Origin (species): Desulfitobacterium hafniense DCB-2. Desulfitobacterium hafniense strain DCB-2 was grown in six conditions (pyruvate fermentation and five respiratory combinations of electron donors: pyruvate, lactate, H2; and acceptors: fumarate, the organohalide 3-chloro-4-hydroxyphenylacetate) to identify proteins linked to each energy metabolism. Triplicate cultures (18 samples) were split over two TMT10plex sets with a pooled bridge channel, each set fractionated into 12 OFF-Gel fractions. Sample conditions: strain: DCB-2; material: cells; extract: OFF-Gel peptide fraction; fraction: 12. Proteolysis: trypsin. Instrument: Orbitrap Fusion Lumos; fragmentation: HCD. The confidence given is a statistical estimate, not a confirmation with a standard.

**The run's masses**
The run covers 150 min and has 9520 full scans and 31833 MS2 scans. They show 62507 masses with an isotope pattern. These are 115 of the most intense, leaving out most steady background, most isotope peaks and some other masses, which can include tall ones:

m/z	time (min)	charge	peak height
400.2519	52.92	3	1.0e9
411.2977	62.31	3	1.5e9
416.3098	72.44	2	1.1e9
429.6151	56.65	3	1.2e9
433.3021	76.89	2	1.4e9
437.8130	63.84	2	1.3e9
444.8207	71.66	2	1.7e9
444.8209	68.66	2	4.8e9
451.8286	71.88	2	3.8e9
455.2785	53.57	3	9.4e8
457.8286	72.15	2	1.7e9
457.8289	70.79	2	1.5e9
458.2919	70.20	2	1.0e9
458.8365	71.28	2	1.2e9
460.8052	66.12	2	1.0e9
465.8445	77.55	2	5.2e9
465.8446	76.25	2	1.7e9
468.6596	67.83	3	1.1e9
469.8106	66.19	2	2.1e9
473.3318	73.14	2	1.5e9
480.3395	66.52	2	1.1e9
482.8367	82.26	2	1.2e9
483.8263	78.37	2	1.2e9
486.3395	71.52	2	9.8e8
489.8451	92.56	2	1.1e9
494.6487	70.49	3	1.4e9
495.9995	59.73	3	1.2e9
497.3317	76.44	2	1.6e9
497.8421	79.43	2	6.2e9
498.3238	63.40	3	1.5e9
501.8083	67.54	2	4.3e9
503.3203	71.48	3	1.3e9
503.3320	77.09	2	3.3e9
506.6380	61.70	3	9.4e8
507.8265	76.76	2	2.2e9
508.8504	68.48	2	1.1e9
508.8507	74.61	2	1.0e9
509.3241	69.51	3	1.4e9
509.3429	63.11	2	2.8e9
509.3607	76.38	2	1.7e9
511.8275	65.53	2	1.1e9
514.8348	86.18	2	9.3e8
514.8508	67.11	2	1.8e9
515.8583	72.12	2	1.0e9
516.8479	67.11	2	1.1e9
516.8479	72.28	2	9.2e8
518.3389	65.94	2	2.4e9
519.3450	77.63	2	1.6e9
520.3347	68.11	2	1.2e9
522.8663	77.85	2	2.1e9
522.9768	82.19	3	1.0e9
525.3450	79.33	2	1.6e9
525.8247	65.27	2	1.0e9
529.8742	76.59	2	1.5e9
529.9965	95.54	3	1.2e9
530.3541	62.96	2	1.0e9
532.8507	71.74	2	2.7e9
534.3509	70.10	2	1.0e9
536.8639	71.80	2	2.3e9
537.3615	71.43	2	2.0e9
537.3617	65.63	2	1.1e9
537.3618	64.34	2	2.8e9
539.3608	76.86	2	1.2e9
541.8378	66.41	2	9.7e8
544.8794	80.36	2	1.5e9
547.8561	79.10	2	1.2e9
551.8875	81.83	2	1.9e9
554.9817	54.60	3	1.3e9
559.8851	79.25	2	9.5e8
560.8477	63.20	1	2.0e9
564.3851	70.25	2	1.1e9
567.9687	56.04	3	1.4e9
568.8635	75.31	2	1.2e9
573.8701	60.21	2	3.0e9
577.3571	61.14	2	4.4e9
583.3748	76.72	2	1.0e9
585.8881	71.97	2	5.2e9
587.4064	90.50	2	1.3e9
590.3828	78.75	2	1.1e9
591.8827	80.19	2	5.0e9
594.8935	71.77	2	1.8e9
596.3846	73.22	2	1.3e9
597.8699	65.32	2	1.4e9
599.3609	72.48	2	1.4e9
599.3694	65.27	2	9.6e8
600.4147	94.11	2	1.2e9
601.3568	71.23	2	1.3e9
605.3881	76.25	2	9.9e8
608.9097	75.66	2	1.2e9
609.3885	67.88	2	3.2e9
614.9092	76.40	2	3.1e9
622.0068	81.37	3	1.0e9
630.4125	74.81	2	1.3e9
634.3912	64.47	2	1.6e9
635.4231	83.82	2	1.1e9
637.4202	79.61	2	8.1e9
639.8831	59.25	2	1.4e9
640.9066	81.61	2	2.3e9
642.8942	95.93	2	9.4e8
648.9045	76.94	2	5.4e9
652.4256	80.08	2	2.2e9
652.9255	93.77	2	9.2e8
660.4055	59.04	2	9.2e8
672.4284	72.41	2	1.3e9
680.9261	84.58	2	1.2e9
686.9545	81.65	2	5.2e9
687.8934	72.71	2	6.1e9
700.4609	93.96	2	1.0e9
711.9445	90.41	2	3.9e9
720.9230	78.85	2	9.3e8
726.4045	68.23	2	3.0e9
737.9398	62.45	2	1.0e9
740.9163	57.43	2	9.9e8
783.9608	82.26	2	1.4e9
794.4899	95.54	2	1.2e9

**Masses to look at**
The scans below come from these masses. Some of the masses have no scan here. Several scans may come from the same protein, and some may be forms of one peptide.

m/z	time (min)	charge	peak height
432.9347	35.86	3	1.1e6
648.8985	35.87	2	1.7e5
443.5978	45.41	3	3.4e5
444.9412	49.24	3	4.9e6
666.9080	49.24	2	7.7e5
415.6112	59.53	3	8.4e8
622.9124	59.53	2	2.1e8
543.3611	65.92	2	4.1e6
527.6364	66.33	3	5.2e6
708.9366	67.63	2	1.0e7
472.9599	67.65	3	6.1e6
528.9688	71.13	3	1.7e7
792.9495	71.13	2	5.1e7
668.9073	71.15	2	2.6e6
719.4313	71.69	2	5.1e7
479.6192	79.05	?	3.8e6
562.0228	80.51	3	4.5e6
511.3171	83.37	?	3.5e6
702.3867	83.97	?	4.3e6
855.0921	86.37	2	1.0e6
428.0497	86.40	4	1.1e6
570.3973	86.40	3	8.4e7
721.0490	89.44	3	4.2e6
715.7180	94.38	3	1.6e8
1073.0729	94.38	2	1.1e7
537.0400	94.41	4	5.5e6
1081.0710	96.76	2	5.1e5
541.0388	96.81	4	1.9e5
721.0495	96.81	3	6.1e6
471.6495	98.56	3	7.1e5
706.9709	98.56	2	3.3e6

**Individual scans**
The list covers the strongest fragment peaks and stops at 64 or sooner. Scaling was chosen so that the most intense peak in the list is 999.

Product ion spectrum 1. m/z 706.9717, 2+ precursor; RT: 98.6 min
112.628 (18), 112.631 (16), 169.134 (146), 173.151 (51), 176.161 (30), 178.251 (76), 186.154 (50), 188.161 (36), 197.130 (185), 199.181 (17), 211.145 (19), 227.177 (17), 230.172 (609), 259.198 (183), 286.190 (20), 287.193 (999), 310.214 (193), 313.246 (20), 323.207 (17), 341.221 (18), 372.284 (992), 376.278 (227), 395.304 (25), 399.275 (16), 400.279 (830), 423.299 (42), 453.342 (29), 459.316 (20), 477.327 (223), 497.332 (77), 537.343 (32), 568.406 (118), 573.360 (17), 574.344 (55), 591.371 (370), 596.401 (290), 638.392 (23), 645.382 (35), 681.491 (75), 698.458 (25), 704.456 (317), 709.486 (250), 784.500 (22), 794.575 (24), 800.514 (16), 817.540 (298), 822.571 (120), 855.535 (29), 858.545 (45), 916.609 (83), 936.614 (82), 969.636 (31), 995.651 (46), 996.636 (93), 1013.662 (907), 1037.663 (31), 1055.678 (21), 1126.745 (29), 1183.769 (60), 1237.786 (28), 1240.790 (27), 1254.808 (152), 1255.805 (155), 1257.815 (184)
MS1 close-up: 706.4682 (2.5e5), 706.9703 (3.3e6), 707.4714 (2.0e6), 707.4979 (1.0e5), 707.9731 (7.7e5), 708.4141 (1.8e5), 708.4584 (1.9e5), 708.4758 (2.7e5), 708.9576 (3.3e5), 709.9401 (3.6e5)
Interpretation: [TMT6plex]-GLPLSIQVK[TMT6plex] (prob. 90%)
From: Diguanylate phosphodiesterase (Dhaf_0413, B8G1V7)
Identified fragments: 376.278 y1 +K[TMT6plex] | 916.609 y6 | 1013.662 y7 +P | 1126.745 y8 +L | 287.193 b1 +[TMT6plex]-G | 400.279 b2 +L | 497.332 b3 +P | 1037.663 b8 | 995.651 y7-H2O | 996.636 y7-NH3 | 259.198 a1 | 372.284 a2 | 698.458 precursor-NH3^2+ | 211.145 internal LP | 341.221 internal IQV | 638.392 internal PLSIQV | 230.172 intact tag

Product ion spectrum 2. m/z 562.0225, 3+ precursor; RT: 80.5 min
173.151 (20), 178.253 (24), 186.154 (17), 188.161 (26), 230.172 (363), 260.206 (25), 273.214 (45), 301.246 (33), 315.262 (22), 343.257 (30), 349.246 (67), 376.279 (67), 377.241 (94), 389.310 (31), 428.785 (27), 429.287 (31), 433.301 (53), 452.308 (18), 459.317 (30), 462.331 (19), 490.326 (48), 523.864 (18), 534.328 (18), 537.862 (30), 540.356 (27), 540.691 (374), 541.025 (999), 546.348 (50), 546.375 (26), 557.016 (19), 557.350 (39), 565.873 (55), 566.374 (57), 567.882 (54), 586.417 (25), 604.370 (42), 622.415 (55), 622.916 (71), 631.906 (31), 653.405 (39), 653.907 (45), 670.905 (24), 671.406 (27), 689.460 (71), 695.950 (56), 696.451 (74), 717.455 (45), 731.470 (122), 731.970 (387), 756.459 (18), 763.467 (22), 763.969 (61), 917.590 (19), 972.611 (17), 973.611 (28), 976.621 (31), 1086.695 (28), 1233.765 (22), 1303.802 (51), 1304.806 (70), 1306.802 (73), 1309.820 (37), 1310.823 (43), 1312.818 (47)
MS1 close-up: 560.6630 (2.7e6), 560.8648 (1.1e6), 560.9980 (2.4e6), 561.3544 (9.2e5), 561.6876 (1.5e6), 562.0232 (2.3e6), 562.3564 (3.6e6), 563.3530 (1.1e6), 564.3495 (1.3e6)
Interpretation: [TMT6plex]-FLGGIK[TMT6plex]SM[Oxidation]K[TMT6plex] (prob. 75%) / other (prob. 25%)
From: Small ribosomal subunit protein uS2 (rpsB, B8FRG5), if the peptide is right
Identified fragments: 376.279 y1 +K[TMT6plex] | 377.241 b1 +[TMT6plex]-F | 490.326 b2 +L | 604.370 b4 +GG | 717.455 b5 +I | 537.862 b6^2+ +K[TMT6plex] | 459.317 y2-CH4SO | 546.348 y3-CH4SO | 349.246 a1 | 462.331 a2 | 689.460 a5 | 540.691 precursor-CH4SO^3+ | 230.172 intact tag

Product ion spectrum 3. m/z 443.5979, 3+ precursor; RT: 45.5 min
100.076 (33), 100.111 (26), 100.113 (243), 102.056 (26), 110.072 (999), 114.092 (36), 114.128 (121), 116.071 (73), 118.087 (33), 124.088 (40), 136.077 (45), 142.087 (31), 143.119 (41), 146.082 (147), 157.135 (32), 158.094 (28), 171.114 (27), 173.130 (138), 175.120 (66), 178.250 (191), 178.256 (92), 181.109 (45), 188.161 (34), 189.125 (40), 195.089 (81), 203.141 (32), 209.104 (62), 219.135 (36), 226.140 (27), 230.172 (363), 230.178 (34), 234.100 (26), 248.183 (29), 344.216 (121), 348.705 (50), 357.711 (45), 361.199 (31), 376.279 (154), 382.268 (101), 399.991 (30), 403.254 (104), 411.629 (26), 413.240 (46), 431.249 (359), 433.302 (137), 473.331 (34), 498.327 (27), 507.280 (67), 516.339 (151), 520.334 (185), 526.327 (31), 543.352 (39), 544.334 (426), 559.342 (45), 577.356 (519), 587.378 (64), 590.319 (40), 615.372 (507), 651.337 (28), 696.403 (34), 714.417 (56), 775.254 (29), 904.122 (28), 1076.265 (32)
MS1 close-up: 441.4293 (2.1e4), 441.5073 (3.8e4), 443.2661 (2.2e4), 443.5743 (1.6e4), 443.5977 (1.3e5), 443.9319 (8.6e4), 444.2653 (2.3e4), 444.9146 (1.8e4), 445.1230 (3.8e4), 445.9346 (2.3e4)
Interpretation: [TMT6plex]-NSIAHGSGK[TMT6plex] (prob. 99%)
From: MAE-28990/MAE-18760-like HEPN domain-containing protein (Dhaf_0644, B8FVS3)
Identified fragments: 376.279 y1 +K[TMT6plex] | 433.302 y2 +G | 520.334 y3 +S | 577.356 y4 +G | 714.417 y5 +H | 357.711 y5^2+ | 344.216 b1 +[TMT6plex]-N | 431.249 b2 +S | 544.334 b3 +I | 615.372 b4 +A | 559.342 y4-H2O | 696.403 y5-H2O | 348.705 y5-H2O^2+ | 413.240 b2-H2O | 526.327 b3-H2O | 403.254 a2 | 516.339 a3 | 587.378 a4 | 181.109 internal AH-CO | 195.089 internal HG | 209.104 internal AH | 110.072 imm H | 230.172 intact tag

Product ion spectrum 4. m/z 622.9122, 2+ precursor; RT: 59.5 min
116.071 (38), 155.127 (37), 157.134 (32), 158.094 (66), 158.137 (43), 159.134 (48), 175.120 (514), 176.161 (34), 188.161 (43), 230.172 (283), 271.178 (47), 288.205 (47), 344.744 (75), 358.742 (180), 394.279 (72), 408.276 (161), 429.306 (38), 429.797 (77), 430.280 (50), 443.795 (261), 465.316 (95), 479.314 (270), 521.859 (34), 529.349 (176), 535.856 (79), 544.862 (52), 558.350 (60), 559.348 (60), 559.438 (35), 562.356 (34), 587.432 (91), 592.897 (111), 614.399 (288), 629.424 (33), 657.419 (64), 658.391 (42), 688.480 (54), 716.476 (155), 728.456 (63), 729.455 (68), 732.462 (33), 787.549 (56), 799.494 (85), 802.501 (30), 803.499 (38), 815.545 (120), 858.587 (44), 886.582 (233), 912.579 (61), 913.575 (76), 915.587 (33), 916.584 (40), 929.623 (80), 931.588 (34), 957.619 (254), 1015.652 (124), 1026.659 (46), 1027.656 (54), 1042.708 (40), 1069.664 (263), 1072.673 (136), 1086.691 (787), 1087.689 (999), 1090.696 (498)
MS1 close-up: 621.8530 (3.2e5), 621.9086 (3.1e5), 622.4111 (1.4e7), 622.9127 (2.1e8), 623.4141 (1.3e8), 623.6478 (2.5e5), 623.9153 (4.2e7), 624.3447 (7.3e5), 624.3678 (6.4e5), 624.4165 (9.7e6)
Interpretation: [TMT6plex]-K[TMT6plex]EVAALR (prob. 99%)
From: Small ribosomal subunit protein uS2 (rpsB, B8FRG5)
Identified fragments: 175.120 y1 +R | 288.205 y2 +L | 430.280 y4 +AA | 529.349 y5 +V | 658.391 y6 +E | 587.432 b1 +[TMT6plex]-K[TMT6plex] | 716.476 b2 +E | 815.545 b3 +V | 886.582 b4 +A | 443.795 b4^2+ | 957.619 b5 +A | 479.314 b5^2+ | 535.856 b6^2+ +L | 158.094 y1-NH3 | 271.178 y2-NH3 | 559.438 a1 | 688.480 a2 | 787.549 a3 | 858.587 a4 | 929.623 a5 | 614.399 precursor-NH3^2+ | 230.172 intact tag

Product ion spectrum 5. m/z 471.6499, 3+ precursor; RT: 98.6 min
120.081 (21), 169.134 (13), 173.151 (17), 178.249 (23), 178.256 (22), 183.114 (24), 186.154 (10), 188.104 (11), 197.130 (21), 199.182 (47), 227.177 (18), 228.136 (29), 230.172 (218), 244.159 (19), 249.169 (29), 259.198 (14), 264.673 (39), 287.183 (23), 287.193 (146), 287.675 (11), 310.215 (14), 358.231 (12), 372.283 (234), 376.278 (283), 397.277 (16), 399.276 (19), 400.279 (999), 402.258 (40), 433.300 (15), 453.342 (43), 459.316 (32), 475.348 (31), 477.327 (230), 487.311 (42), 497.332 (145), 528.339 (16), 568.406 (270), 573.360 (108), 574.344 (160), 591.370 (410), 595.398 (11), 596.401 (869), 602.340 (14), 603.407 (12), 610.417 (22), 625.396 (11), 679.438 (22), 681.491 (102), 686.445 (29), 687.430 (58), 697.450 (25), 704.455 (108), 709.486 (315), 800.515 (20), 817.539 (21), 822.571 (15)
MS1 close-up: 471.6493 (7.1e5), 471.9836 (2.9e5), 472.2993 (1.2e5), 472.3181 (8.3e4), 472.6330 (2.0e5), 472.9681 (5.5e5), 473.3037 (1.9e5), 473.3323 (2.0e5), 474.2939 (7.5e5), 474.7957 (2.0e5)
Same neutral mass as scan 1, in a different charge state and at about the same time. Recurring here: scan 1's b1, b2, b3 and y1.
Interpretation: [TMT6plex]-GLPLSIQVK[TMT6plex] (prob. 99%)
From: Diguanylate phosphodiesterase (Dhaf_0413, B8G1V7)
Identified fragments: 376.278 y1 +K[TMT6plex] | 475.348 y2 +V | 603.407 y3 +Q | 287.193 b1 +[TMT6plex]-G | 400.279 b2 +L | 497.332 b3 +P | 610.417 b4 +L | 697.450 b5 +S | 679.438 b5-H2O | 259.198 a1 | 372.283 a2 | 230.172 intact tag

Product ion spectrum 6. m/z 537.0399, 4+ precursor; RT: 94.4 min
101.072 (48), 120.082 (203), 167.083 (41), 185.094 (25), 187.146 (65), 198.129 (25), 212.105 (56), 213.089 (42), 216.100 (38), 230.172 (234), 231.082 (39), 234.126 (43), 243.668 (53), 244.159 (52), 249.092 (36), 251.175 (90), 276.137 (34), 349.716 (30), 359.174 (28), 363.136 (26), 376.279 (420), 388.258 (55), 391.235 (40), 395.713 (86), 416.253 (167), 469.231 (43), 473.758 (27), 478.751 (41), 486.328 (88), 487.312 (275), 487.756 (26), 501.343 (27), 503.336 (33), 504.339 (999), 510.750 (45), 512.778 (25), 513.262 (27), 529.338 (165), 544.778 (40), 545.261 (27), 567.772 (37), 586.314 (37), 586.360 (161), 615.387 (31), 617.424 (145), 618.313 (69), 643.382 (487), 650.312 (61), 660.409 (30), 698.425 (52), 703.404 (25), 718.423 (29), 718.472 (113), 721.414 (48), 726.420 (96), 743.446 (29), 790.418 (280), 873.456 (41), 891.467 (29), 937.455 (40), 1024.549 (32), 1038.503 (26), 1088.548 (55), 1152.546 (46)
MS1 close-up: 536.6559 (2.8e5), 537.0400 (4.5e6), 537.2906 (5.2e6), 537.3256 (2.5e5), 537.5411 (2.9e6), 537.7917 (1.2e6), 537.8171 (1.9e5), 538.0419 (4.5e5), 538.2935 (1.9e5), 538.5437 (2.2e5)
Interpretation: [TMT6plex]-WLGGM[Oxidation]M[Oxidation]TNFQTIQK[TMT6plex] (prob. 99%)
From: Small ribosomal subunit protein uS2 (rpsB, B8FRG5)
Identified fragments: 376.279 y1 +K[TMT6plex] | 504.339 y2 +Q | 617.424 y3 +I | 718.472 y4 +T | 416.253 b1 +[TMT6plex]-W | 529.338 b2 +L | 586.360 b3 +G | 643.382 b4 +G | 790.418 b5 +M[Oxidation] | 937.455 b6 +M[Oxidation] | 1038.503 b7 +T | 1152.546 b8 +N | 486.328 y2-H2O | 487.312 y2-NH3 | 244.159 y2-NH3^2+ | 726.420 b5-CH4SO | 873.456 b6-CH4SO | 1088.548 b8-CH4SO | 388.258 a1 | 501.343 a2 | 615.387 a4 | 216.100 internal TN | 231.082 internal M[Oxidation]T-H2O | 249.092 internal M[Oxidation]T | 276.137 internal FQ | 363.136 internal M[Oxidation]TN | 101.072 imm Q | 120.082 imm F | 230.172 intact tag

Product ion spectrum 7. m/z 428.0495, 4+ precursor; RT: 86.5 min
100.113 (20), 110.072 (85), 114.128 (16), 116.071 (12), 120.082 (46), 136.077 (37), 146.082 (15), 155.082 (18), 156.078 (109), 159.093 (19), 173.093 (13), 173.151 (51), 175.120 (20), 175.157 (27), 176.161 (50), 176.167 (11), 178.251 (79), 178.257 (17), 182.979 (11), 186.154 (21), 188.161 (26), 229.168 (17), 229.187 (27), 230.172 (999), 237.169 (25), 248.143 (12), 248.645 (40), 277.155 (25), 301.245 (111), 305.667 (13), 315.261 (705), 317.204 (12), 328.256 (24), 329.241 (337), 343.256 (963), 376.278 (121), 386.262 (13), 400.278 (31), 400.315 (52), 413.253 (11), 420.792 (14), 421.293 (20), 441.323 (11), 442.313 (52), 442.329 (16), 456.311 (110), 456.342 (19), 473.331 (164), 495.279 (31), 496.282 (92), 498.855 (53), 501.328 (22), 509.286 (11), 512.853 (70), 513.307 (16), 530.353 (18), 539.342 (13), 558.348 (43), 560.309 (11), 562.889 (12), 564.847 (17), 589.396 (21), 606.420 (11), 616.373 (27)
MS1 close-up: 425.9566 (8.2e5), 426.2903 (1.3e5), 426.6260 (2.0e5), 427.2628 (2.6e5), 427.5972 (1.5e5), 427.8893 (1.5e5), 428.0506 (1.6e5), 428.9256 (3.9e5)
Interpretation: [TMT6plex]-VK[TMT6plex]PGALVIPK[TMT6plex] (prob. 98%)
From: Citryl-CoA lyase (Dhaf_4207, B8FTX2)
Identified fragments: 376.278 y1 +K[TMT6plex] | 473.331 y2 +P | 237.169 y2^2+ | 329.241 b1 +[TMT6plex]-V | 420.792 b4^2+ +K[TMT6plex]PG | 456.311 b5^2+ +A | 512.853 b6^2+ +L | 301.245 a1 | 230.172 intact tag

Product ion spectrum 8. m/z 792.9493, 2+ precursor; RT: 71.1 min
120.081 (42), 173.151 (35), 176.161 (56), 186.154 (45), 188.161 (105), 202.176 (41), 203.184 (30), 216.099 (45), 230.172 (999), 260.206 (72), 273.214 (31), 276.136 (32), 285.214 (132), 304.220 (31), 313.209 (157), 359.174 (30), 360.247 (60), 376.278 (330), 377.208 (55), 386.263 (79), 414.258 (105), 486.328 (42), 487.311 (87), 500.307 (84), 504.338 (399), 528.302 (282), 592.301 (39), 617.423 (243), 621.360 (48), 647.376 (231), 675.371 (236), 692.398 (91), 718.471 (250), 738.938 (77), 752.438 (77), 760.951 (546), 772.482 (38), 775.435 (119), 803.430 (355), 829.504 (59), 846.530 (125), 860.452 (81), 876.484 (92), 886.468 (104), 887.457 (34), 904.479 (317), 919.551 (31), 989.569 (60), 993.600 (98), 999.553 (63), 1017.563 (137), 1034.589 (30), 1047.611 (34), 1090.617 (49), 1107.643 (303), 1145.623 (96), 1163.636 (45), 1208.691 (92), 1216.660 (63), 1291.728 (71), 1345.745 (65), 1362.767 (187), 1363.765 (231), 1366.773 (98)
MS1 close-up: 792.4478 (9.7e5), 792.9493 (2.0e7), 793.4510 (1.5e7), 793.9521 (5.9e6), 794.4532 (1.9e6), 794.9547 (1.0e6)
Relative to scan 6, this peptide measures about 560.25 Da lighter. Shared peaks include that scan's y1, y2, y3 and y4. Shifted by that mass: that scan's b6 to 377.208 (b1 here), b8 to 592.301 (b3 here).
Interpretation: [TMT6plex]-M[Oxidation]TNFQTIQK[TMT6plex] (prob. 99%)
From: Small ribosomal subunit protein uS2 (rpsB, B8FRG5)
Identified fragments: 376.278 y1 +K[TMT6plex] | 504.338 y2 +Q | 617.423 y3 +I | 718.471 y4 +T | 846.530 y5 +Q | 993.600 y6 +F | 1107.643 y7 +N | 1208.691 y8 +T | 377.208 b1 +[TMT6plex]-M[Oxidation] | 592.301 b3 +TN | 486.328 y2-H2O | 487.311 y2-NH3 | 829.504 y5-NH3 | 1090.617 y7-NH3 | 414.258 b2-CH4SO | 528.302 b3-CH4SO | 675.371 b4-CH4SO | 803.430 b5-CH4SO | 904.479 b6-CH4SO | 1017.563 b7-CH4SO | 1145.623 b8-CH4SO | 760.951 precursor-CH4SO^2+ | 120.081 imm F | 230.172 intact tag

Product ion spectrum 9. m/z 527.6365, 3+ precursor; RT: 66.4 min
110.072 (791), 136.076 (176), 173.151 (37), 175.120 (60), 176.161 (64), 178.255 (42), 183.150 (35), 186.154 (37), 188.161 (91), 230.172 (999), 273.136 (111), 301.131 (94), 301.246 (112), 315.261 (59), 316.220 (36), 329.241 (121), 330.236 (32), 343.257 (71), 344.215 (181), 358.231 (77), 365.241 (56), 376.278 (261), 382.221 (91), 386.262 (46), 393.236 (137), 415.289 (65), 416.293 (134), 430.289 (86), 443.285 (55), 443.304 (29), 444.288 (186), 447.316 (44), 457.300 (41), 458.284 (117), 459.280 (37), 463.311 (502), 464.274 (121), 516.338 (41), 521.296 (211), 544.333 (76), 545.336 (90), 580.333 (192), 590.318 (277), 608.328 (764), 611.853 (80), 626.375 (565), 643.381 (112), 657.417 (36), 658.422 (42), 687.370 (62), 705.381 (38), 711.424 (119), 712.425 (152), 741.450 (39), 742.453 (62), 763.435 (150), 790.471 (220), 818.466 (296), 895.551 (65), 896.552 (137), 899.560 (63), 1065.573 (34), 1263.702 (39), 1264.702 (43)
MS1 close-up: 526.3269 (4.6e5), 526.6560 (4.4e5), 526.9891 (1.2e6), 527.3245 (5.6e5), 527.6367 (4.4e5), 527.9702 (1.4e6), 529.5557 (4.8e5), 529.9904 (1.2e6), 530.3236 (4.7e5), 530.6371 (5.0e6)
Interpretation: [TMT6plex]-YAGSPIHYSK[TMT6plex] (prob. 99%)
From: Nuclease SbcCD subunit D (sbcD, B8FW37)
Identified fragments: 376.278 y1 +K[TMT6plex] | 463.311 y2 +S | 626.375 y3 +Y | 763.435 y4 +H | 382.221 y4^2+ | 393.236 b1 +[TMT6plex]-Y | 464.274 b2 +A | 521.296 b3 +G | 608.328 b4 +S | 705.381 b5 +P | 818.466 b6 +I | 590.318 b4-H2O | 687.370 b5-H2O | 365.241 a1 | 580.333 a4 | 790.471 a6 | 273.136 internal HY-CO | 301.131 internal HY | 110.072 imm H | 136.076 imm Y | 230.172 intact tag

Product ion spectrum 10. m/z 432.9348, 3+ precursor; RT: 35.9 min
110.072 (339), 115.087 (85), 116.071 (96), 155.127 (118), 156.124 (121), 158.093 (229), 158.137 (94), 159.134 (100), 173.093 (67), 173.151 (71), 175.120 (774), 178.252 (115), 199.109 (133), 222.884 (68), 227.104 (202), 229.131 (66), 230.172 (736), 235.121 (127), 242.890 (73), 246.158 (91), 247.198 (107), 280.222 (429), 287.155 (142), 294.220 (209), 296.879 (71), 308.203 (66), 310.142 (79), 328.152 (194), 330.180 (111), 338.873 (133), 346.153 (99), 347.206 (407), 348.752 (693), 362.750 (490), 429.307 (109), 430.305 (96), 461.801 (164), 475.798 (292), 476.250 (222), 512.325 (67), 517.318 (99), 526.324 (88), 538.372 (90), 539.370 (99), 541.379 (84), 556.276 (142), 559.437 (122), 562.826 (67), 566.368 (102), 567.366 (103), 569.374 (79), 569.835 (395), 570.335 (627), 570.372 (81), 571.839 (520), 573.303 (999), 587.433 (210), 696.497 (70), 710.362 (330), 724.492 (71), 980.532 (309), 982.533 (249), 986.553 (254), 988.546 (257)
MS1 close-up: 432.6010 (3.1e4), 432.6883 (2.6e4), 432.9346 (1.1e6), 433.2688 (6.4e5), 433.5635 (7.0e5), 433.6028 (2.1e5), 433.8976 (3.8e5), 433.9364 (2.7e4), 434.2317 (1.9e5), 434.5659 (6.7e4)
Interpretation: [TMT6plex]-K[TMT6plex]HPETAR (prob. 99%)
From: Uncharacterized protein (DSY0156, Q251U7)
Identified fragments: 175.120 y1 +R | 246.158 y2 +A | 347.206 y3 +T | 476.250 y4 +E | 573.303 y5 +P | 287.155 y5^2+ | 710.362 y6 +H | 587.433 b1 +[TMT6plex]-K[TMT6plex] | 294.220 b1^2+ | 724.492 b2 +H | 362.750 b2^2+ | 475.798 b4^2+ +PE | 526.324 b5^2+ +T | 158.093 y1-NH3 | 229.131 y2-NH3 | 330.180 y3-NH3 | 556.276 y5-NH3 | 517.318 b5-H2O^2+ | 559.437 a1 | 696.497 a2 | 173.093 internal TA | 199.109 internal PE-CO | 227.104 internal PE | 235.121 internal HP | 310.142 internal PET-H2O | 328.152 internal PET | 110.072 imm H | 230.172 intact tag

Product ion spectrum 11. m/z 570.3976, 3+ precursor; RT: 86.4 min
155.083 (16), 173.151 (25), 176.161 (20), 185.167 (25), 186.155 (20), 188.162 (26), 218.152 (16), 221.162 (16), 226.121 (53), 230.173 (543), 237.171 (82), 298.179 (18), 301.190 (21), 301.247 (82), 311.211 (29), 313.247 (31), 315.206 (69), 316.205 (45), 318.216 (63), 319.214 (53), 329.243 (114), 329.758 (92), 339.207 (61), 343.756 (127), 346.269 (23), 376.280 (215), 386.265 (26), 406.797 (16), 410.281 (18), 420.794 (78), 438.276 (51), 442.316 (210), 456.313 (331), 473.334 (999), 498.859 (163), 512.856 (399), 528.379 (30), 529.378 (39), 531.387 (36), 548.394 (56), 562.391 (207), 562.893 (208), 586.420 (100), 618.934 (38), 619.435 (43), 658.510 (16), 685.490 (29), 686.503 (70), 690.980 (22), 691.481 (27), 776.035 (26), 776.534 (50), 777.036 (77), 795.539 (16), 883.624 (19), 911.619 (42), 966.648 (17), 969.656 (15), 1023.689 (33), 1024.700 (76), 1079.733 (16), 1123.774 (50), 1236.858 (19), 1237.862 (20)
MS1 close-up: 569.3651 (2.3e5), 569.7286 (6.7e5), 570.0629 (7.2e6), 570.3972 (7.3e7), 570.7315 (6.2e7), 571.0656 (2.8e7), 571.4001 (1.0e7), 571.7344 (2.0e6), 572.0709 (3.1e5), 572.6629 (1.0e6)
The same neutral mass as scan 7, at another charge and at about the same time. Shared peaks include scan 7's b1, b4^2+, b5^2+, b6^2+, y1, y2 and y2^2+.
Interpretation: [TMT6plex]-VK[TMT6plex]PGALVIPK[TMT6plex] (prob. 99%)
From: Citryl-CoA lyase (Dhaf_4207, B8FTX2)
Identified fragments: 376.280 y1 +K[TMT6plex] | 473.334 y2 +P | 237.171 y2^2+ | 586.420 y3 +I | 685.490 y4 +V | 1023.689 y8 | 690.980 y9^2+ +K[TMT6plex] | 329.243 b1 +[TMT6plex]-V | 686.503 b2 +K[TMT6plex] | 343.756 b2^2+ | 420.794 b4^2+ +PG | 911.619 b5 +A | 456.313 b5^2+ | 1024.700 b6 +L | 512.856 b6^2+ | 1123.774 b7 +V | 562.391 b7^2+ | 1236.858 b8 +I | 618.934 b8^2+ | 301.247 a1 | 658.510 a2 | 883.624 a5 | 155.083 internal PG | 226.121 internal PGA | 339.207 internal PGAL | 438.276 internal PGALV | 230.173 intact tag | 562.893 b7^2+ M+1 | 619.435 b8^2+ M+1 | 691.481 y9^2+ M+1 | 1237.862 b8 M+1

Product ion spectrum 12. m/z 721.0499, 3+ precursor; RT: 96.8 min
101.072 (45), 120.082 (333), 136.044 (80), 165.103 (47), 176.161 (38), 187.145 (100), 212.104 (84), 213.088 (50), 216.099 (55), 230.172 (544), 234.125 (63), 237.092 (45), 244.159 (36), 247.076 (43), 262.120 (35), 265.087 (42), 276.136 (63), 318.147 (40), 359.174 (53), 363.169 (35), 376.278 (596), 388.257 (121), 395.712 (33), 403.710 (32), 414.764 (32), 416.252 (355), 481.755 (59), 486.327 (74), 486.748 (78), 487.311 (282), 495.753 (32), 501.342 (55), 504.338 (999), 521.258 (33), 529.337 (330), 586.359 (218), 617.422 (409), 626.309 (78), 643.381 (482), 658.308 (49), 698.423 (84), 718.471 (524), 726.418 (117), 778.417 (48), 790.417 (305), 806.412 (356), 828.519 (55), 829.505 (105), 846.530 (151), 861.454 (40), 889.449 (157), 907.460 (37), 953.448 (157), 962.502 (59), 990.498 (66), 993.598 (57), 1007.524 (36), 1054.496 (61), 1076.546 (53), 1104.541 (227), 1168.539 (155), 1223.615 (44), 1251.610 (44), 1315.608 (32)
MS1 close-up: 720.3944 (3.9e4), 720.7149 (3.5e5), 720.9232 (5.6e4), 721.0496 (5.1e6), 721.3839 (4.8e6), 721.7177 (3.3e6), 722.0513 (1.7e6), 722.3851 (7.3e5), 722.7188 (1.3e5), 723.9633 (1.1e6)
Compared with scan 6, this peptide measures about 16.00 Da heavier. Recurring here: that scan's b1, b2, b3, b4, y1, y2, y3 and y4. Moved by the same mass: scan 6's b5 to 806.412, b6 to 953.448, b7 to 1054.496, b8 to 1168.539.
Interpretation: [TMT6plex]-WLGGM[Dioxidation]M[Oxidation]TNFQTIQK[TMT6plex] (prob. 90%)
From: Small ribosomal subunit protein uS2 (rpsB, B8FRG5)
Identified fragments: 376.278 y1 +K[TMT6plex] | 504.338 y2 +Q | 617.422 y3 +I | 718.471 y4 +T | 846.530 y5 +Q | 993.598 y6 +F | 416.252 b1 +[TMT6plex]-W | 529.337 b2 +L | 586.359 b3 +G | 643.381 b4 +G | 806.412 b5 +M[Dioxidation] | 953.448 b6 +M[Oxidation] | 1054.496 b7 +T | 1168.539 b8 +N | 1315.608 b9 +F | 486.327 y2-H2O | 487.311 y2-NH3 | 244.159 y2-NH3^2+ | 828.519 y5-H2O | 829.505 y5-NH3 | 414.764 y5-H2O^2+ | 889.449 b6-CH4SO | 990.498 b7-CH4SO | 1104.541 b8-CH4SO | 1251.610 b9-CH4SO | 388.257 a1 | 501.342 a2 | 778.417 a5 | 216.099 internal TN | 234.125 internal NF-CO | 262.120 internal NF | 276.136 internal FQ | 363.169 internal TNF | 101.072 imm Q | 120.082 imm F | 230.172 intact tag

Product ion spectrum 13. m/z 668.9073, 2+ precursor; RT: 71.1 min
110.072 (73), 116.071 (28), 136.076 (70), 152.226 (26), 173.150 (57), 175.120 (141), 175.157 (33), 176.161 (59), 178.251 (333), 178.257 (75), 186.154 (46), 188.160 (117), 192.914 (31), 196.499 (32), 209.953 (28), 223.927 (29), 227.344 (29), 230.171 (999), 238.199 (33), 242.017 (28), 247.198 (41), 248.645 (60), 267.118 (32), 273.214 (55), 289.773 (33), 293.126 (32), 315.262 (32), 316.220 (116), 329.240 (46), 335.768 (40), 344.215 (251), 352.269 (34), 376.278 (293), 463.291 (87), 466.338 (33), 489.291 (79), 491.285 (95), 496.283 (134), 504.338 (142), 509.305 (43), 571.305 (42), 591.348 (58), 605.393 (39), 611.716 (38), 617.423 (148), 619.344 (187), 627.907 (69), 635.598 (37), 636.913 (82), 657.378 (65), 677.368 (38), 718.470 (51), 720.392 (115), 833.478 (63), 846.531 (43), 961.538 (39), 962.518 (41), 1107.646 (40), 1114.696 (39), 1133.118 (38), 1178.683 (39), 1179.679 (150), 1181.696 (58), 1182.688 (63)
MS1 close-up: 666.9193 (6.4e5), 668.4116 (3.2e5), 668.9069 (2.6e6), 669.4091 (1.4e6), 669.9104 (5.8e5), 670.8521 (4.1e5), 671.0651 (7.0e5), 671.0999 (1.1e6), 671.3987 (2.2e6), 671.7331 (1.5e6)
Against scan 8, the neutral mass is about 248.08 Da lighter. The peaks in common include that scan's y1, y2, y3, y4 and y5. Shifted by that mass: that scan's b3 to 344.215 (b1 here).
Interpretation: [TMT6plex]-NFQTIQK[TMT6plex] (prob. 99%)
From: Small ribosomal subunit protein uS2 (rpsB, B8FRG5)
Identified fragments: 376.278 y1 +K[TMT6plex] | 504.338 y2 +Q | 617.423 y3 +I | 718.470 y4 +T | 846.531 y5 +Q | 344.215 b1 +[TMT6plex]-N | 491.285 b2 +F | 619.344 b3 +Q | 720.392 b4 +T | 833.478 b5 +I | 961.538 b6 +Q | 316.220 a1 | 463.291 a2 | 591.348 a3 | 230.171 intact tag

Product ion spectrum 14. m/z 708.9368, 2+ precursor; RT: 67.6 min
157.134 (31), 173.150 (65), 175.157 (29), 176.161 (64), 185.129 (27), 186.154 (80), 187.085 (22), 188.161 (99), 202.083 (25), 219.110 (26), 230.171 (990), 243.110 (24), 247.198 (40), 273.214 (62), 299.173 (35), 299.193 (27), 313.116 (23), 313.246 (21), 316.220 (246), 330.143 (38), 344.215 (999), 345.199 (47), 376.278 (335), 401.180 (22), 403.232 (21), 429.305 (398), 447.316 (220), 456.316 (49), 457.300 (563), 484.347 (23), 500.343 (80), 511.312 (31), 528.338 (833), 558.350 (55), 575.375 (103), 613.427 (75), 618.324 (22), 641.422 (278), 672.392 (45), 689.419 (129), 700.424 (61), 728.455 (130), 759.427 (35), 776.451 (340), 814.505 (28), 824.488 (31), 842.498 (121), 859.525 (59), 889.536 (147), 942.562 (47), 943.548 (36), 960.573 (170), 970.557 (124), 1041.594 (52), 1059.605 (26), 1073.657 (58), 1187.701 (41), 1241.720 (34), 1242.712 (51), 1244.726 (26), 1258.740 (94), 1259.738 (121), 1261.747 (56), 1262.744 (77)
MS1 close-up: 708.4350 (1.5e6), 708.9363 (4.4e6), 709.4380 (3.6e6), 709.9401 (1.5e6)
Interpretation: [TMT6plex]-NIAISNQAK[TMT6plex] (prob. 99%)
From: Uncharacterized protein (DSY0156, Q251U7)
Identified fragments: 376.278 y1 +K[TMT6plex] | 447.316 y2 +A | 575.375 y3 +Q | 689.419 y4 +N | 776.451 y5 +S | 889.536 y6 +I | 960.573 y7 +A | 1073.657 y8 +I | 344.215 b1 +[TMT6plex]-N | 457.300 b2 +I | 528.338 b3 +A | 641.422 b4 +I | 728.455 b5 +S | 842.498 b6 +N | 970.557 b7 +Q | 1041.594 b8 +A | 558.350 y3-NH3 | 672.392 y4-NH3 | 759.427 y5-NH3 | 942.562 y7-H2O | 943.548 y7-NH3 | 511.312 b3-NH3 | 824.488 b6-H2O | 316.220 a1 | 429.305 a2 | 500.343 a3 | 613.427 a4 | 814.505 a6 | 700.424 precursor-NH3^2+ | 157.134 internal IA-CO | 185.129 internal IA | 202.083 internal SN | 243.110 internal NQ | 330.143 internal SNQ | 401.180 internal SNQA | 230.171 intact tag

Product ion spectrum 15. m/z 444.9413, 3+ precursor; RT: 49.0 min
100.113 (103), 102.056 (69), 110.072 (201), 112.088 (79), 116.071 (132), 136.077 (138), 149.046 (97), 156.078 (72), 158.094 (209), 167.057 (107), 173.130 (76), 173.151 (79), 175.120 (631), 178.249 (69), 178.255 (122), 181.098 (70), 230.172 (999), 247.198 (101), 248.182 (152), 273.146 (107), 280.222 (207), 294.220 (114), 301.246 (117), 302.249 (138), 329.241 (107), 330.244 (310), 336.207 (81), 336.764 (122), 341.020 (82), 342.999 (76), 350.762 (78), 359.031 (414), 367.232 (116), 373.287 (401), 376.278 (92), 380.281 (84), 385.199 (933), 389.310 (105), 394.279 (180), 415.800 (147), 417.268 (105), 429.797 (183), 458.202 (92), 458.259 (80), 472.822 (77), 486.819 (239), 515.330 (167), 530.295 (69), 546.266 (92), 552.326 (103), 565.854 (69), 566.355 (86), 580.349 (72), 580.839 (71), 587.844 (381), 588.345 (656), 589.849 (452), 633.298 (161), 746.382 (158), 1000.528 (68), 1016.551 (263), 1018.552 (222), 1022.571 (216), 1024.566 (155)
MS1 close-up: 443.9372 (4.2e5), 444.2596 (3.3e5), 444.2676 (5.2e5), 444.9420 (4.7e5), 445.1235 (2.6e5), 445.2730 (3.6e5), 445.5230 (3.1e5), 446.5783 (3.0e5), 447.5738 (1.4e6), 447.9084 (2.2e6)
Interpretation: [TMT6plex]-K[TMT6plex]LSANGER (prob. 99%)
From: Nuclease SbcCD subunit D (sbcD, B8FW37)
Identified fragments: 175.120 y1 +R | 181.098 y3^2+ +GE | 546.266 y5 +AN | 633.298 y6 +S | 746.382 y7 +L | 294.220 b1^2+ +[TMT6plex]-K[TMT6plex] | 350.762 b2^2+ +L | 394.279 b3^2+ +S | 429.797 b4^2+ +A | 486.819 b5^2+ +N | 515.330 b6^2+ +G | 158.094 y1-NH3 | 458.202 y4-NH3 | 102.056 imm E | 112.088 imm R-NH3 | 230.172 intact tag

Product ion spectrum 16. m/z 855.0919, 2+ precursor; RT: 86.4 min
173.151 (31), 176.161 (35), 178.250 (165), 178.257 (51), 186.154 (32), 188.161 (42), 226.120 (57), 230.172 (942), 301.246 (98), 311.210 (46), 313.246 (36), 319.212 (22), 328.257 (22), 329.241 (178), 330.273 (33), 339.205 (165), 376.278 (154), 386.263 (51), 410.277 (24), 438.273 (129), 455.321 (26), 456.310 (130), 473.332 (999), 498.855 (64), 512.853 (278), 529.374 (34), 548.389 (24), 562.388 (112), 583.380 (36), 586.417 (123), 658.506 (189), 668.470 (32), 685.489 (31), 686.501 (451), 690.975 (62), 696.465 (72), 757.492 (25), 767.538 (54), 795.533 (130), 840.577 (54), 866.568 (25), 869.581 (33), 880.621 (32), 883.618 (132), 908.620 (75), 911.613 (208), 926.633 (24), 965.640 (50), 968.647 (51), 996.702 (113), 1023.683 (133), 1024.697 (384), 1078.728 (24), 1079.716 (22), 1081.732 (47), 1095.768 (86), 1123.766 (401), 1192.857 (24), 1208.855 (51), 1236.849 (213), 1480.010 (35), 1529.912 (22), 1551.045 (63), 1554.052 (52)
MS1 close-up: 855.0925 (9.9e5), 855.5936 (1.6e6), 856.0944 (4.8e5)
Same neutral mass as scan 7, at another charge and at about the same time. The peaks in common include scan 7's b1, b5^2+, b6^2+, y1 and y2.
Interpretation: [TMT6plex]-VK[TMT6plex]PGALVIPK[TMT6plex] (prob. 99%)
From: Citryl-CoA lyase (Dhaf_4207, B8FTX2)
Identified fragments: 376.278 y1 +K[TMT6plex] | 473.332 y2 +P | 586.417 y3 +I | 685.489 y4 +V | 926.633 y7 +GAL | 1023.683 y8 +P | 690.975 y9^2+ +K[TMT6plex] | 329.241 b1 +[TMT6plex]-V | 686.501 b2 +K[TMT6plex] | 840.577 b4 +PG | 911.613 b5 +A | 456.310 b5^2+ | 1024.697 b6 +L | 512.853 b6^2+ | 1123.766 b7 +V | 562.388 b7^2+ | 1236.849 b8 +I | 455.321 y2-H2O | 301.246 a1 | 658.506 a2 | 883.618 a5 | 996.702 a6 | 1095.768 a7 | 1208.855 a8 | 226.120 internal PGA | 339.205 internal PGAL | 438.273 internal PGALV | 583.380 internal K[TMT6plex]PGA | 230.172 intact tag

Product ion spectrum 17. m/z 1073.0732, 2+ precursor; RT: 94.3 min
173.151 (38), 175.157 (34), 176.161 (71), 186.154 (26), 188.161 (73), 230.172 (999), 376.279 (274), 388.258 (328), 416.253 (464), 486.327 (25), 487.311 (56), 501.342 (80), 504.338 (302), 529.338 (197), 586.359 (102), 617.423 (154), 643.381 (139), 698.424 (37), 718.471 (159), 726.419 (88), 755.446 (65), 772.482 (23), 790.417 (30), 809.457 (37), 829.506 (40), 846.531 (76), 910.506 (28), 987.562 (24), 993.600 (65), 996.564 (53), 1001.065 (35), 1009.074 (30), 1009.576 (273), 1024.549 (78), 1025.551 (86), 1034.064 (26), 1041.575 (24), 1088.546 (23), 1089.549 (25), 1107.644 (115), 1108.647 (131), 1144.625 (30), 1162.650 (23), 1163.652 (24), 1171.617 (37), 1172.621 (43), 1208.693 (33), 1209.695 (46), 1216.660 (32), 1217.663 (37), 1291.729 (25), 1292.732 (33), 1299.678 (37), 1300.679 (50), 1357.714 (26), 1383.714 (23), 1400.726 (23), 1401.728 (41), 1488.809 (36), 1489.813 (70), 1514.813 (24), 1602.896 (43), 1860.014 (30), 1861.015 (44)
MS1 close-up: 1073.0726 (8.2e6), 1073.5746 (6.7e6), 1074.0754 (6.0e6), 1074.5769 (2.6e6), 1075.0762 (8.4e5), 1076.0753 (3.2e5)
Same neutral mass as scan 6, at another charge and at about the same time. The peaks in common include scan 6's b2, b3, b4, b5, y1, y2, y3 and y4.
Interpretation: [TMT6plex]-WLGGM[Oxidation]M[Oxidation]TNFQTIQK[TMT6plex] (prob. 99%)
From: Small ribosomal subunit protein uS2 (rpsB, B8FRG5)
Identified fragments: 376.279 y1 +K[TMT6plex] | 504.338 y2 +Q | 617.423 y3 +I | 718.471 y4 +T | 846.531 y5 +Q | 993.600 y6 +F | 1107.644 y7 +N | 1208.693 y8 +T | 416.253 b1 +[TMT6plex]-W | 529.338 b2 +L | 586.359 b3 +G | 643.381 b4 +G | 790.417 b5 +M[Oxidation] | 486.327 y2-H2O | 487.311 y2-NH3 | 829.506 y5-NH3 | 1291.729 y9-CH4SO | 726.419 b5-CH4SO | 1088.546 b8-CH4SO | 388.258 a1 | 501.342 a2 | 230.172 intact tag | 1089.549 b8-CH4SO M+1 | 1108.647 y7 M+1 | 1209.695 y8 M+1 | 1292.732 y9-CH4SO M+1

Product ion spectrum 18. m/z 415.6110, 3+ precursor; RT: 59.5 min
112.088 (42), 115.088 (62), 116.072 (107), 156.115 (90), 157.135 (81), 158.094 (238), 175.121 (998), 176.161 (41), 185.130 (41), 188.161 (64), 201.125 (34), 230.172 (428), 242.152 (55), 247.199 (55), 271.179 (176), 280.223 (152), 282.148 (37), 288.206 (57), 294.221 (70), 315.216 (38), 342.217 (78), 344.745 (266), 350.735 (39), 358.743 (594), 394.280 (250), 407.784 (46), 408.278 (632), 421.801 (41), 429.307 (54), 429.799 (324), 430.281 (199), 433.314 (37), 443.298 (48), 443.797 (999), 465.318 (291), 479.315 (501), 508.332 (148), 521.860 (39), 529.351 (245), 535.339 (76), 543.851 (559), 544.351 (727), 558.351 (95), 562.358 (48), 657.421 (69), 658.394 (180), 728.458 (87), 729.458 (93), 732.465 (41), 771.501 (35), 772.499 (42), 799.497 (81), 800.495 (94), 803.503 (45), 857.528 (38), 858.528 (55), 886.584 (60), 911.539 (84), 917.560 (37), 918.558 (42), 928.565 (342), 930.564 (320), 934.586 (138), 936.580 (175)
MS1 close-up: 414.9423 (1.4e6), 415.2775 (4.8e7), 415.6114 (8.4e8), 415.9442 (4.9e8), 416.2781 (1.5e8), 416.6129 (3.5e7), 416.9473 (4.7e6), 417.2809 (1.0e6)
Same neutral mass as scan 4, at another charge and at about the same time. The peaks in common include scan 4's b4, b4^2+, b5^2+, y1, y2, y4, y5 and y6.
Interpretation: [TMT6plex]-K[TMT6plex]EVAALR (prob. 99%)
From: Small ribosomal subunit protein uS2 (rpsB, B8FRG5)
Identified fragments: 175.121 y1 +R | 288.206 y2 +L | 430.281 y4 +AA | 529.351 y5 +V | 658.394 y6 +E | 294.221 b1^2+ +[TMT6plex]-K[TMT6plex] | 358.743 b2^2+ +E | 408.278 b3^2+ +V | 886.584 b4 +A | 443.797 b4^2+ | 479.315 b5^2+ +A | 158.094 y1-NH3 | 271.179 y2-NH3 | 342.217 y3-NH3 | 157.135 internal AL-CO | 185.130 internal AL | 242.152 internal VAA | 112.088 imm R-NH3 | 230.172 intact tag

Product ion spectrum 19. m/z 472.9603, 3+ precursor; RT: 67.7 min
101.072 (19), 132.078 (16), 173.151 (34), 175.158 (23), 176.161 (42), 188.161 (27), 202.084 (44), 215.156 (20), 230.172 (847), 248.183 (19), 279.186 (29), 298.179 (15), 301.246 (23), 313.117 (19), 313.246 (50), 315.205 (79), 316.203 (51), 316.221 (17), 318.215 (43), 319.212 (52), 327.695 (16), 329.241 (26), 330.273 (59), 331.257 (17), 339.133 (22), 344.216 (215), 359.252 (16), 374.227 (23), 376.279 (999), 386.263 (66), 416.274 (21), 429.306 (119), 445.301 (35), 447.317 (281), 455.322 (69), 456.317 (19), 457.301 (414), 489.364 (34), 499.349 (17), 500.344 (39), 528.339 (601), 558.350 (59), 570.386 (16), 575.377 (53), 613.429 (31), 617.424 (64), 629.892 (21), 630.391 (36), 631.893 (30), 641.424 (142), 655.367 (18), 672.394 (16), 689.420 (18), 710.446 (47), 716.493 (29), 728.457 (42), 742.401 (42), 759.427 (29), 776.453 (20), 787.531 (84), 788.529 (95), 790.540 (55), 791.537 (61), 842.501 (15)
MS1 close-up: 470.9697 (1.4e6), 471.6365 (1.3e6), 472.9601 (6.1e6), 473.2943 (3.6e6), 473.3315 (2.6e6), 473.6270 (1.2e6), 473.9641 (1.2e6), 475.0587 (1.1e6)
The same neutral mass as scan 14, in a different charge state and at about the same time. Shared peaks include scan 14's b4, b5, b6, y1, y2, y3, y4 and y5.
Interpretation: [TMT6plex]-NIAISNQAK[TMT6plex] (prob. 99%)
From: Uncharacterized protein (DSY0156, Q251U7)
Identified fragments: 376.279 y1 +K[TMT6plex] | 447.317 y2 +A | 575.377 y3 +Q | 689.420 y4 +N | 776.453 y5 +S | 344.216 b1 +[TMT6plex]-N | 457.301 b2 +I | 528.339 b3 +A | 641.424 b4 +I | 728.457 b5 +S | 842.501 b6 +N | 359.252 y1-NH3 | 558.350 y3-NH3 | 672.394 y4-NH3 | 759.427 y5-NH3 | 710.446 b5-H2O | 316.221 a1 | 429.306 a2 | 500.344 a3 | 613.429 a4 | 202.084 internal SN | 101.072 imm Q | 230.172 intact tag

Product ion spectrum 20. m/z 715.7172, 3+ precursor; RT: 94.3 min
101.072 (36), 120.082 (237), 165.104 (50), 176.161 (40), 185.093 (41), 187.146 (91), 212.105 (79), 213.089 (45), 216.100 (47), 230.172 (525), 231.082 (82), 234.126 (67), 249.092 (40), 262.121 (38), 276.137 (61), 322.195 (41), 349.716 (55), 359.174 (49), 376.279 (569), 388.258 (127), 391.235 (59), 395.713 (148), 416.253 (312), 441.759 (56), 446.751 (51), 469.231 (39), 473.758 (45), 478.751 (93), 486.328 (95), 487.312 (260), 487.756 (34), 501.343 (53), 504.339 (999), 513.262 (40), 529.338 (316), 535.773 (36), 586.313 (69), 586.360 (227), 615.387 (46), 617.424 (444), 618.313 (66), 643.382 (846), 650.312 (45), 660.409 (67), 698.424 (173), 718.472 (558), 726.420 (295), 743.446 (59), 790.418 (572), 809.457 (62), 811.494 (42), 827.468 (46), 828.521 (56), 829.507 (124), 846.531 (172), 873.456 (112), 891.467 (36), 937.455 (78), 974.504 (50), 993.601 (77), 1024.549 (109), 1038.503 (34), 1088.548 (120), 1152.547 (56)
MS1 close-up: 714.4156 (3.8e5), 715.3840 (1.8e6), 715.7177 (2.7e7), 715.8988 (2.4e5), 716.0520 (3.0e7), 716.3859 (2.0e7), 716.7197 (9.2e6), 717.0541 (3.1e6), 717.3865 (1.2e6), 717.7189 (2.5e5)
The same neutral mass as scan 6, at another charge and at about the same time. The peaks in common include that scan's b5, b6, b7, b8, y1, y2, y3 and y4.
Interpretation: [TMT6plex]-WLGGM[Oxidation]M[Oxidation]TNFQTIQK[TMT6plex] (prob. 99%)
From: Small ribosomal subunit protein uS2 (rpsB, B8FRG5)
Identified fragments: 376.279 y1 +K[TMT6plex] | 504.339 y2 +Q | 617.424 y3 +I | 718.472 y4 +T | 846.531 y5 +Q | 993.601 y6 +F | 416.253 b1 +[TMT6plex]-W | 529.338 b2 +L | 586.360 b3 +G | 643.382 b4 +G | 790.418 b5 +M[Oxidation] | 937.455 b6 +M[Oxidation] | 1038.503 b7 +T | 1152.547 b8 +N | 486.328 y2-H2O | 487.312 y2-NH3 | 828.521 y5-H2O | 829.507 y5-NH3 | 726.420 b5-CH4SO | 873.456 b6-CH4SO | 974.504 b7-CH4SO | 1088.548 b8-CH4SO | 388.258 a1 | 501.343 a2 | 615.387 a4 | 216.100 internal TN | 231.082 internal M[Oxidation]T-H2O | 234.126 internal NF-CO | 249.092 internal M[Oxidation]T | 262.121 internal NF | 276.137 internal FQ | 101.072 imm Q | 120.082 imm F | 230.172 intact tag

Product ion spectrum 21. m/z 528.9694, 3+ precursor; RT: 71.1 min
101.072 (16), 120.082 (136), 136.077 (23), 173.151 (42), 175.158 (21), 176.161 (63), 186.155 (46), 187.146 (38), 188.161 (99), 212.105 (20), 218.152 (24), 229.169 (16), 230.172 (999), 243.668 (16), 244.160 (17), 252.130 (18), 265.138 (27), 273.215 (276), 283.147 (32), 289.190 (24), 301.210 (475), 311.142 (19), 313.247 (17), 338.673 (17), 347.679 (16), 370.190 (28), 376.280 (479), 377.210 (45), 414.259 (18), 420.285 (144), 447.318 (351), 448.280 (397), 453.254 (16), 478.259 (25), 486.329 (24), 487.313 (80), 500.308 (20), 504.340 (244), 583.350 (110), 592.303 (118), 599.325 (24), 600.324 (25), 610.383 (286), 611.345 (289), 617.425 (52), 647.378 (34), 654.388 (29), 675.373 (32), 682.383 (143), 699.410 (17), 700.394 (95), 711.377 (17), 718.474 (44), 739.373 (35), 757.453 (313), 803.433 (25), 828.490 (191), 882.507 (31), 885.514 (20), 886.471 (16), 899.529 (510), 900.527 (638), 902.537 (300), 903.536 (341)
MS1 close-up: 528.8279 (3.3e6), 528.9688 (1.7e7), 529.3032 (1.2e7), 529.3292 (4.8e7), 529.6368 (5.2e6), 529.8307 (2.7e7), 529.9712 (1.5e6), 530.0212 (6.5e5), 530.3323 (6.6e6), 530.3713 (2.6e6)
Same neutral mass as scan 8, at another charge and at about the same time. Recurring here: that scan's b1, b3, y1, y2, y3 and y4.
Interpretation: [TMT6plex]-M[Oxidation]TNFQTIQK[TMT6plex] (prob. 99%)
From: Small ribosomal subunit protein uS2 (rpsB, B8FRG5)
Identified fragments: 376.280 y1 +K[TMT6plex] | 504.340 y2 +Q | 617.425 y3 +I | 718.474 y4 +T | 377.210 b1 +[TMT6plex]-M[Oxidation] | 478.259 b2 +T | 592.303 b3 +N | 739.373 b4 +F | 486.329 y2-H2O | 487.313 y2-NH3 | 244.160 y2-NH3^2+ | 414.259 b2-CH4SO | 675.373 b4-CH4SO | 803.433 b5-CH4SO | 711.377 a4 | 101.072 imm Q | 120.082 imm F | 230.172 intact tag

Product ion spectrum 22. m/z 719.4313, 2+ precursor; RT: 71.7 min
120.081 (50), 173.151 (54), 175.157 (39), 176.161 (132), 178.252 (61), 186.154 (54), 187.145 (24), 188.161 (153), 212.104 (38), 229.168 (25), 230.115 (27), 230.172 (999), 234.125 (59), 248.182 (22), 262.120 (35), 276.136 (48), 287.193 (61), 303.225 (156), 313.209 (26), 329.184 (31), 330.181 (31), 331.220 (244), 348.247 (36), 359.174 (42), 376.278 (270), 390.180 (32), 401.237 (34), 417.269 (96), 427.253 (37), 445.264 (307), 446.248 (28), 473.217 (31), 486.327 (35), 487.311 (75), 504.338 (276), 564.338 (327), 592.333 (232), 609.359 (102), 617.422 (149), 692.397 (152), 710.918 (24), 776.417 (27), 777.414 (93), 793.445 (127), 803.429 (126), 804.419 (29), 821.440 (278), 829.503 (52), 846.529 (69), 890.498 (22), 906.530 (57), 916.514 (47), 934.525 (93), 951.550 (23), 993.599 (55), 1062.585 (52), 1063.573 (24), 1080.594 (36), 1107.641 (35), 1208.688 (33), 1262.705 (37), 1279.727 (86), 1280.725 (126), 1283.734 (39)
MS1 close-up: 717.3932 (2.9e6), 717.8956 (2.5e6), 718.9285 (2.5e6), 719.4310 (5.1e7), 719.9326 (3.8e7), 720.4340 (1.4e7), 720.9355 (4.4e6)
Compared with scan 13, this peptide measures about 101.05 Da heavier. The peaks in common include scan 13's y1, y2, y3 and y5. Moved by the same mass: scan 13's b1 to 445.264 (b2 here), b2 to 592.333 (b3 here), b4 to 821.440 (b5 here), b5 to 934.525 (b6 here), b6 to 1062.585 (b7 here).
Interpretation: [TMT6plex]-TNFQTIQK[TMT6plex] (prob. 99%)
From: Small ribosomal subunit protein uS2 (rpsB, B8FRG5)
Identified fragments: 376.278 y1 +K[TMT6plex] | 504.338 y2 +Q | 617.422 y3 +I | 846.529 y5 +QT | 993.599 y6 +F | 1107.641 y7 +N | 331.220 b1 +[TMT6plex]-T | 445.264 b2 +N | 592.333 b3 +F | 821.440 b5 +QT | 934.525 b6 +I | 1062.585 b7 +Q | 486.327 y2-H2O | 487.311 y2-NH3 | 829.503 y5-NH3 | 427.253 b2-H2O | 803.429 b5-H2O | 804.419 b5-NH3 | 916.514 b6-H2O | 303.225 a1 | 417.269 a2 | 564.338 a3 | 793.445 a5 | 906.530 a6 | 710.918 precursor-NH3^2+ | 212.104 internal QT-H2O | 230.115 internal QT | 234.125 internal NF-CO | 262.120 internal NF | 276.136 internal FQ | 390.180 internal NFQ | 120.081 imm F | 230.172 intact tag

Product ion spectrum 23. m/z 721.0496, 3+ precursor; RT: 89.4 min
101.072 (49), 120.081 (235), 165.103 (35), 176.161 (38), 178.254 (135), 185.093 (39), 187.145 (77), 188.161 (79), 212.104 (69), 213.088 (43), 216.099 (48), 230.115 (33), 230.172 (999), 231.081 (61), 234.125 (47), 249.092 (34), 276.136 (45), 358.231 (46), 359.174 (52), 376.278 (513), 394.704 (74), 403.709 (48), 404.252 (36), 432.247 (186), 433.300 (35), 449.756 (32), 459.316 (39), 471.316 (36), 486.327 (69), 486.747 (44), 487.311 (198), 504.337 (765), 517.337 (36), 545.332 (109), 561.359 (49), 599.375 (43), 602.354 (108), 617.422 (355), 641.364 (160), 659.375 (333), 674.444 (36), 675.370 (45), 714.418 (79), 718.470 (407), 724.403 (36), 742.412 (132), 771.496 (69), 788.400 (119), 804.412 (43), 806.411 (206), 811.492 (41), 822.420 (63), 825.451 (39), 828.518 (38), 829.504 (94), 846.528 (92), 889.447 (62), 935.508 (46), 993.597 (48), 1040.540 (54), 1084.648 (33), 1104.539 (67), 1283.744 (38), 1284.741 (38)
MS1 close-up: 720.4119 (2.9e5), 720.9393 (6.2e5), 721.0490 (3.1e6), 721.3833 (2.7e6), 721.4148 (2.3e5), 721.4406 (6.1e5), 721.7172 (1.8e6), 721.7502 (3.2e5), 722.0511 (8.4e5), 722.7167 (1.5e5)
Same precursor as scan 12, but 7 min earlier. A modification may sit on another residue here, which would move the fragments between the two sites. Shared peaks include scan 12's b5, y1, y2, y3, y4, y5 and y6.
Interpretation: [TMT6plex]-W[Dioxidation]LGGMM[Oxidation]TNFQTIQK[TMT6plex] (prob. 85%) / other (prob. 15%)
From: Small ribosomal subunit protein uS2 (rpsB, B8FRG5)
Identified fragments: 376.278 y1 +K[TMT6plex] | 504.337 y2 +Q | 617.422 y3 +I | 718.470 y4 +T | 846.528 y5 +Q | 993.597 y6 +F | 675.370 b4 | 806.411 b5 +M | 486.327 y2-H2O | 487.311 y2-NH3 | 828.518 y5-H2O | 829.504 y5-NH3 | 788.400 b5-H2O | 889.447 b6-CH4SO | 1104.539 b8-CH4SO | 212.104 internal QT-H2O | 216.099 internal TN | 230.115 internal QT | 231.081 internal M[Oxidation]T-H2O | 249.092 internal M[Oxidation]T | 276.136 internal FQ | 359.174 internal LGGM | 101.072 imm Q | 120.081 imm F | 230.172 intact tag

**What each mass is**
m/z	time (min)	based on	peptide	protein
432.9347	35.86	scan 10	[TMT6plex]-K[TMT6plex]HPETAR	Uncharacterized protein (Q251U7)
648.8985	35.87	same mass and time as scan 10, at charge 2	[TMT6plex]-K[TMT6plex]HPETAR	Uncharacterized protein (Q251U7)
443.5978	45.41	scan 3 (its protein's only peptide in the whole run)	[TMT6plex]-NSIAHGSGK[TMT6plex]	MAE-28990/MAE-18760-like HEPN domain-containing protein (B8FVS3) (rests on one peptide)
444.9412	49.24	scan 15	[TMT6plex]-K[TMT6plex]LSANGER	sbcD
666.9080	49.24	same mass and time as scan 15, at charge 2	[TMT6plex]-K[TMT6plex]LSANGER	sbcD
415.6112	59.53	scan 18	[TMT6plex]-K[TMT6plex]EVAALR	rpsB
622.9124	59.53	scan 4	[TMT6plex]-K[TMT6plex]EVAALR	rpsB
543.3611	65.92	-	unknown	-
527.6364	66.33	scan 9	[TMT6plex]-YAGSPIHYSK[TMT6plex]	sbcD
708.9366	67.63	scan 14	[TMT6plex]-NIAISNQAK[TMT6plex]	Uncharacterized protein (Q251U7)
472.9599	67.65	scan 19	[TMT6plex]-NIAISNQAK[TMT6plex]	Uncharacterized protein (Q251U7)
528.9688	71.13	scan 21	[TMT6plex]-M[Oxidation]TNFQTIQK[TMT6plex]	rpsB
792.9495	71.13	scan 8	[TMT6plex]-M[Oxidation]TNFQTIQK[TMT6plex]	rpsB
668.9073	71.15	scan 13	[TMT6plex]-NFQTIQK[TMT6plex]	rpsB
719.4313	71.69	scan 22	[TMT6plex]-TNFQTIQK[TMT6plex]	rpsB
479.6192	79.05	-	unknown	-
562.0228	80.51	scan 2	[TMT6plex]-FLGGIK[TMT6plex]SM[Oxidation]K[TMT6plex] (uncertain)	rpsB, if the peptide is right
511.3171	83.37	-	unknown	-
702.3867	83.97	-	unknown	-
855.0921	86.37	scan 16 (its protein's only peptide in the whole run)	[TMT6plex]-VK[TMT6plex]PGALVIPK[TMT6plex]	Citryl-CoA lyase (B8FTX2) (rests on one peptide)
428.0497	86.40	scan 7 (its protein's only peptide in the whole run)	[TMT6plex]-VK[TMT6plex]PGALVIPK[TMT6plex]	Citryl-CoA lyase (B8FTX2) (rests on one peptide)
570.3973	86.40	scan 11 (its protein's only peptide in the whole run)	[TMT6plex]-VK[TMT6plex]PGALVIPK[TMT6plex]	Citryl-CoA lyase (B8FTX2) (rests on one peptide)
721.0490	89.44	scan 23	[TMT6plex]-W[Dioxidation]LGGMM[Oxidation]TNFQTIQK[TMT6plex]	rpsB
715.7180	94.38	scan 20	[TMT6plex]-WLGGM[Oxidation]M[Oxidation]TNFQTIQK[TMT6plex]	rpsB
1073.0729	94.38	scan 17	[TMT6plex]-WLGGM[Oxidation]M[Oxidation]TNFQTIQK[TMT6plex]	rpsB
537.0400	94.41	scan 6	[TMT6plex]-WLGGM[Oxidation]M[Oxidation]TNFQTIQK[TMT6plex]	rpsB
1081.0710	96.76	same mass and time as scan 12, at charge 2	[TMT6plex]-WLGGM[Dioxidation]M[Oxidation]TNFQTIQK[TMT6plex]	rpsB
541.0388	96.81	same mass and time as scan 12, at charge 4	[TMT6plex]-WLGGM[Dioxidation]M[Oxidation]TNFQTIQK[TMT6plex]	rpsB
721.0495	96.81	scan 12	[TMT6plex]-WLGGM[Dioxidation]M[Oxidation]TNFQTIQK[TMT6plex]	rpsB
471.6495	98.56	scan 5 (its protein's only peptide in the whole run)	[TMT6plex]-GLPLSIQVK[TMT6plex]	Diguanylate phosphodiesterase (B8G1V7) (rests on one peptide)
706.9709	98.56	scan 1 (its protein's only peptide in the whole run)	[TMT6plex]-GLPLSIQVK[TMT6plex]	Diguanylate phosphodiesterase (B8G1V7) (rests on one peptide)

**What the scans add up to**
- Scans 4, 6, 8, 12, 13, 17, 18, 20, 21, 22 and 23: 5 peptides of Small ribosomal subunit protein uS2 (rpsB, B8FRG5). These scans cover residues 96-109 and 132-138 of its 244 residues. Scan 2 may belong here too.
- Scans 9 and 15: 2 peptides of Nuclease SbcCD subunit D (sbcD, B8FW37). These scans cover residues 69-76 and 252-261 of its 409 residues.
- Scans 10, 14 and 19: 2 peptides of Uncharacterized protein (DSY0156, Q251U7). These scans cover residues 48-54 and 65-73 of its 126 residues.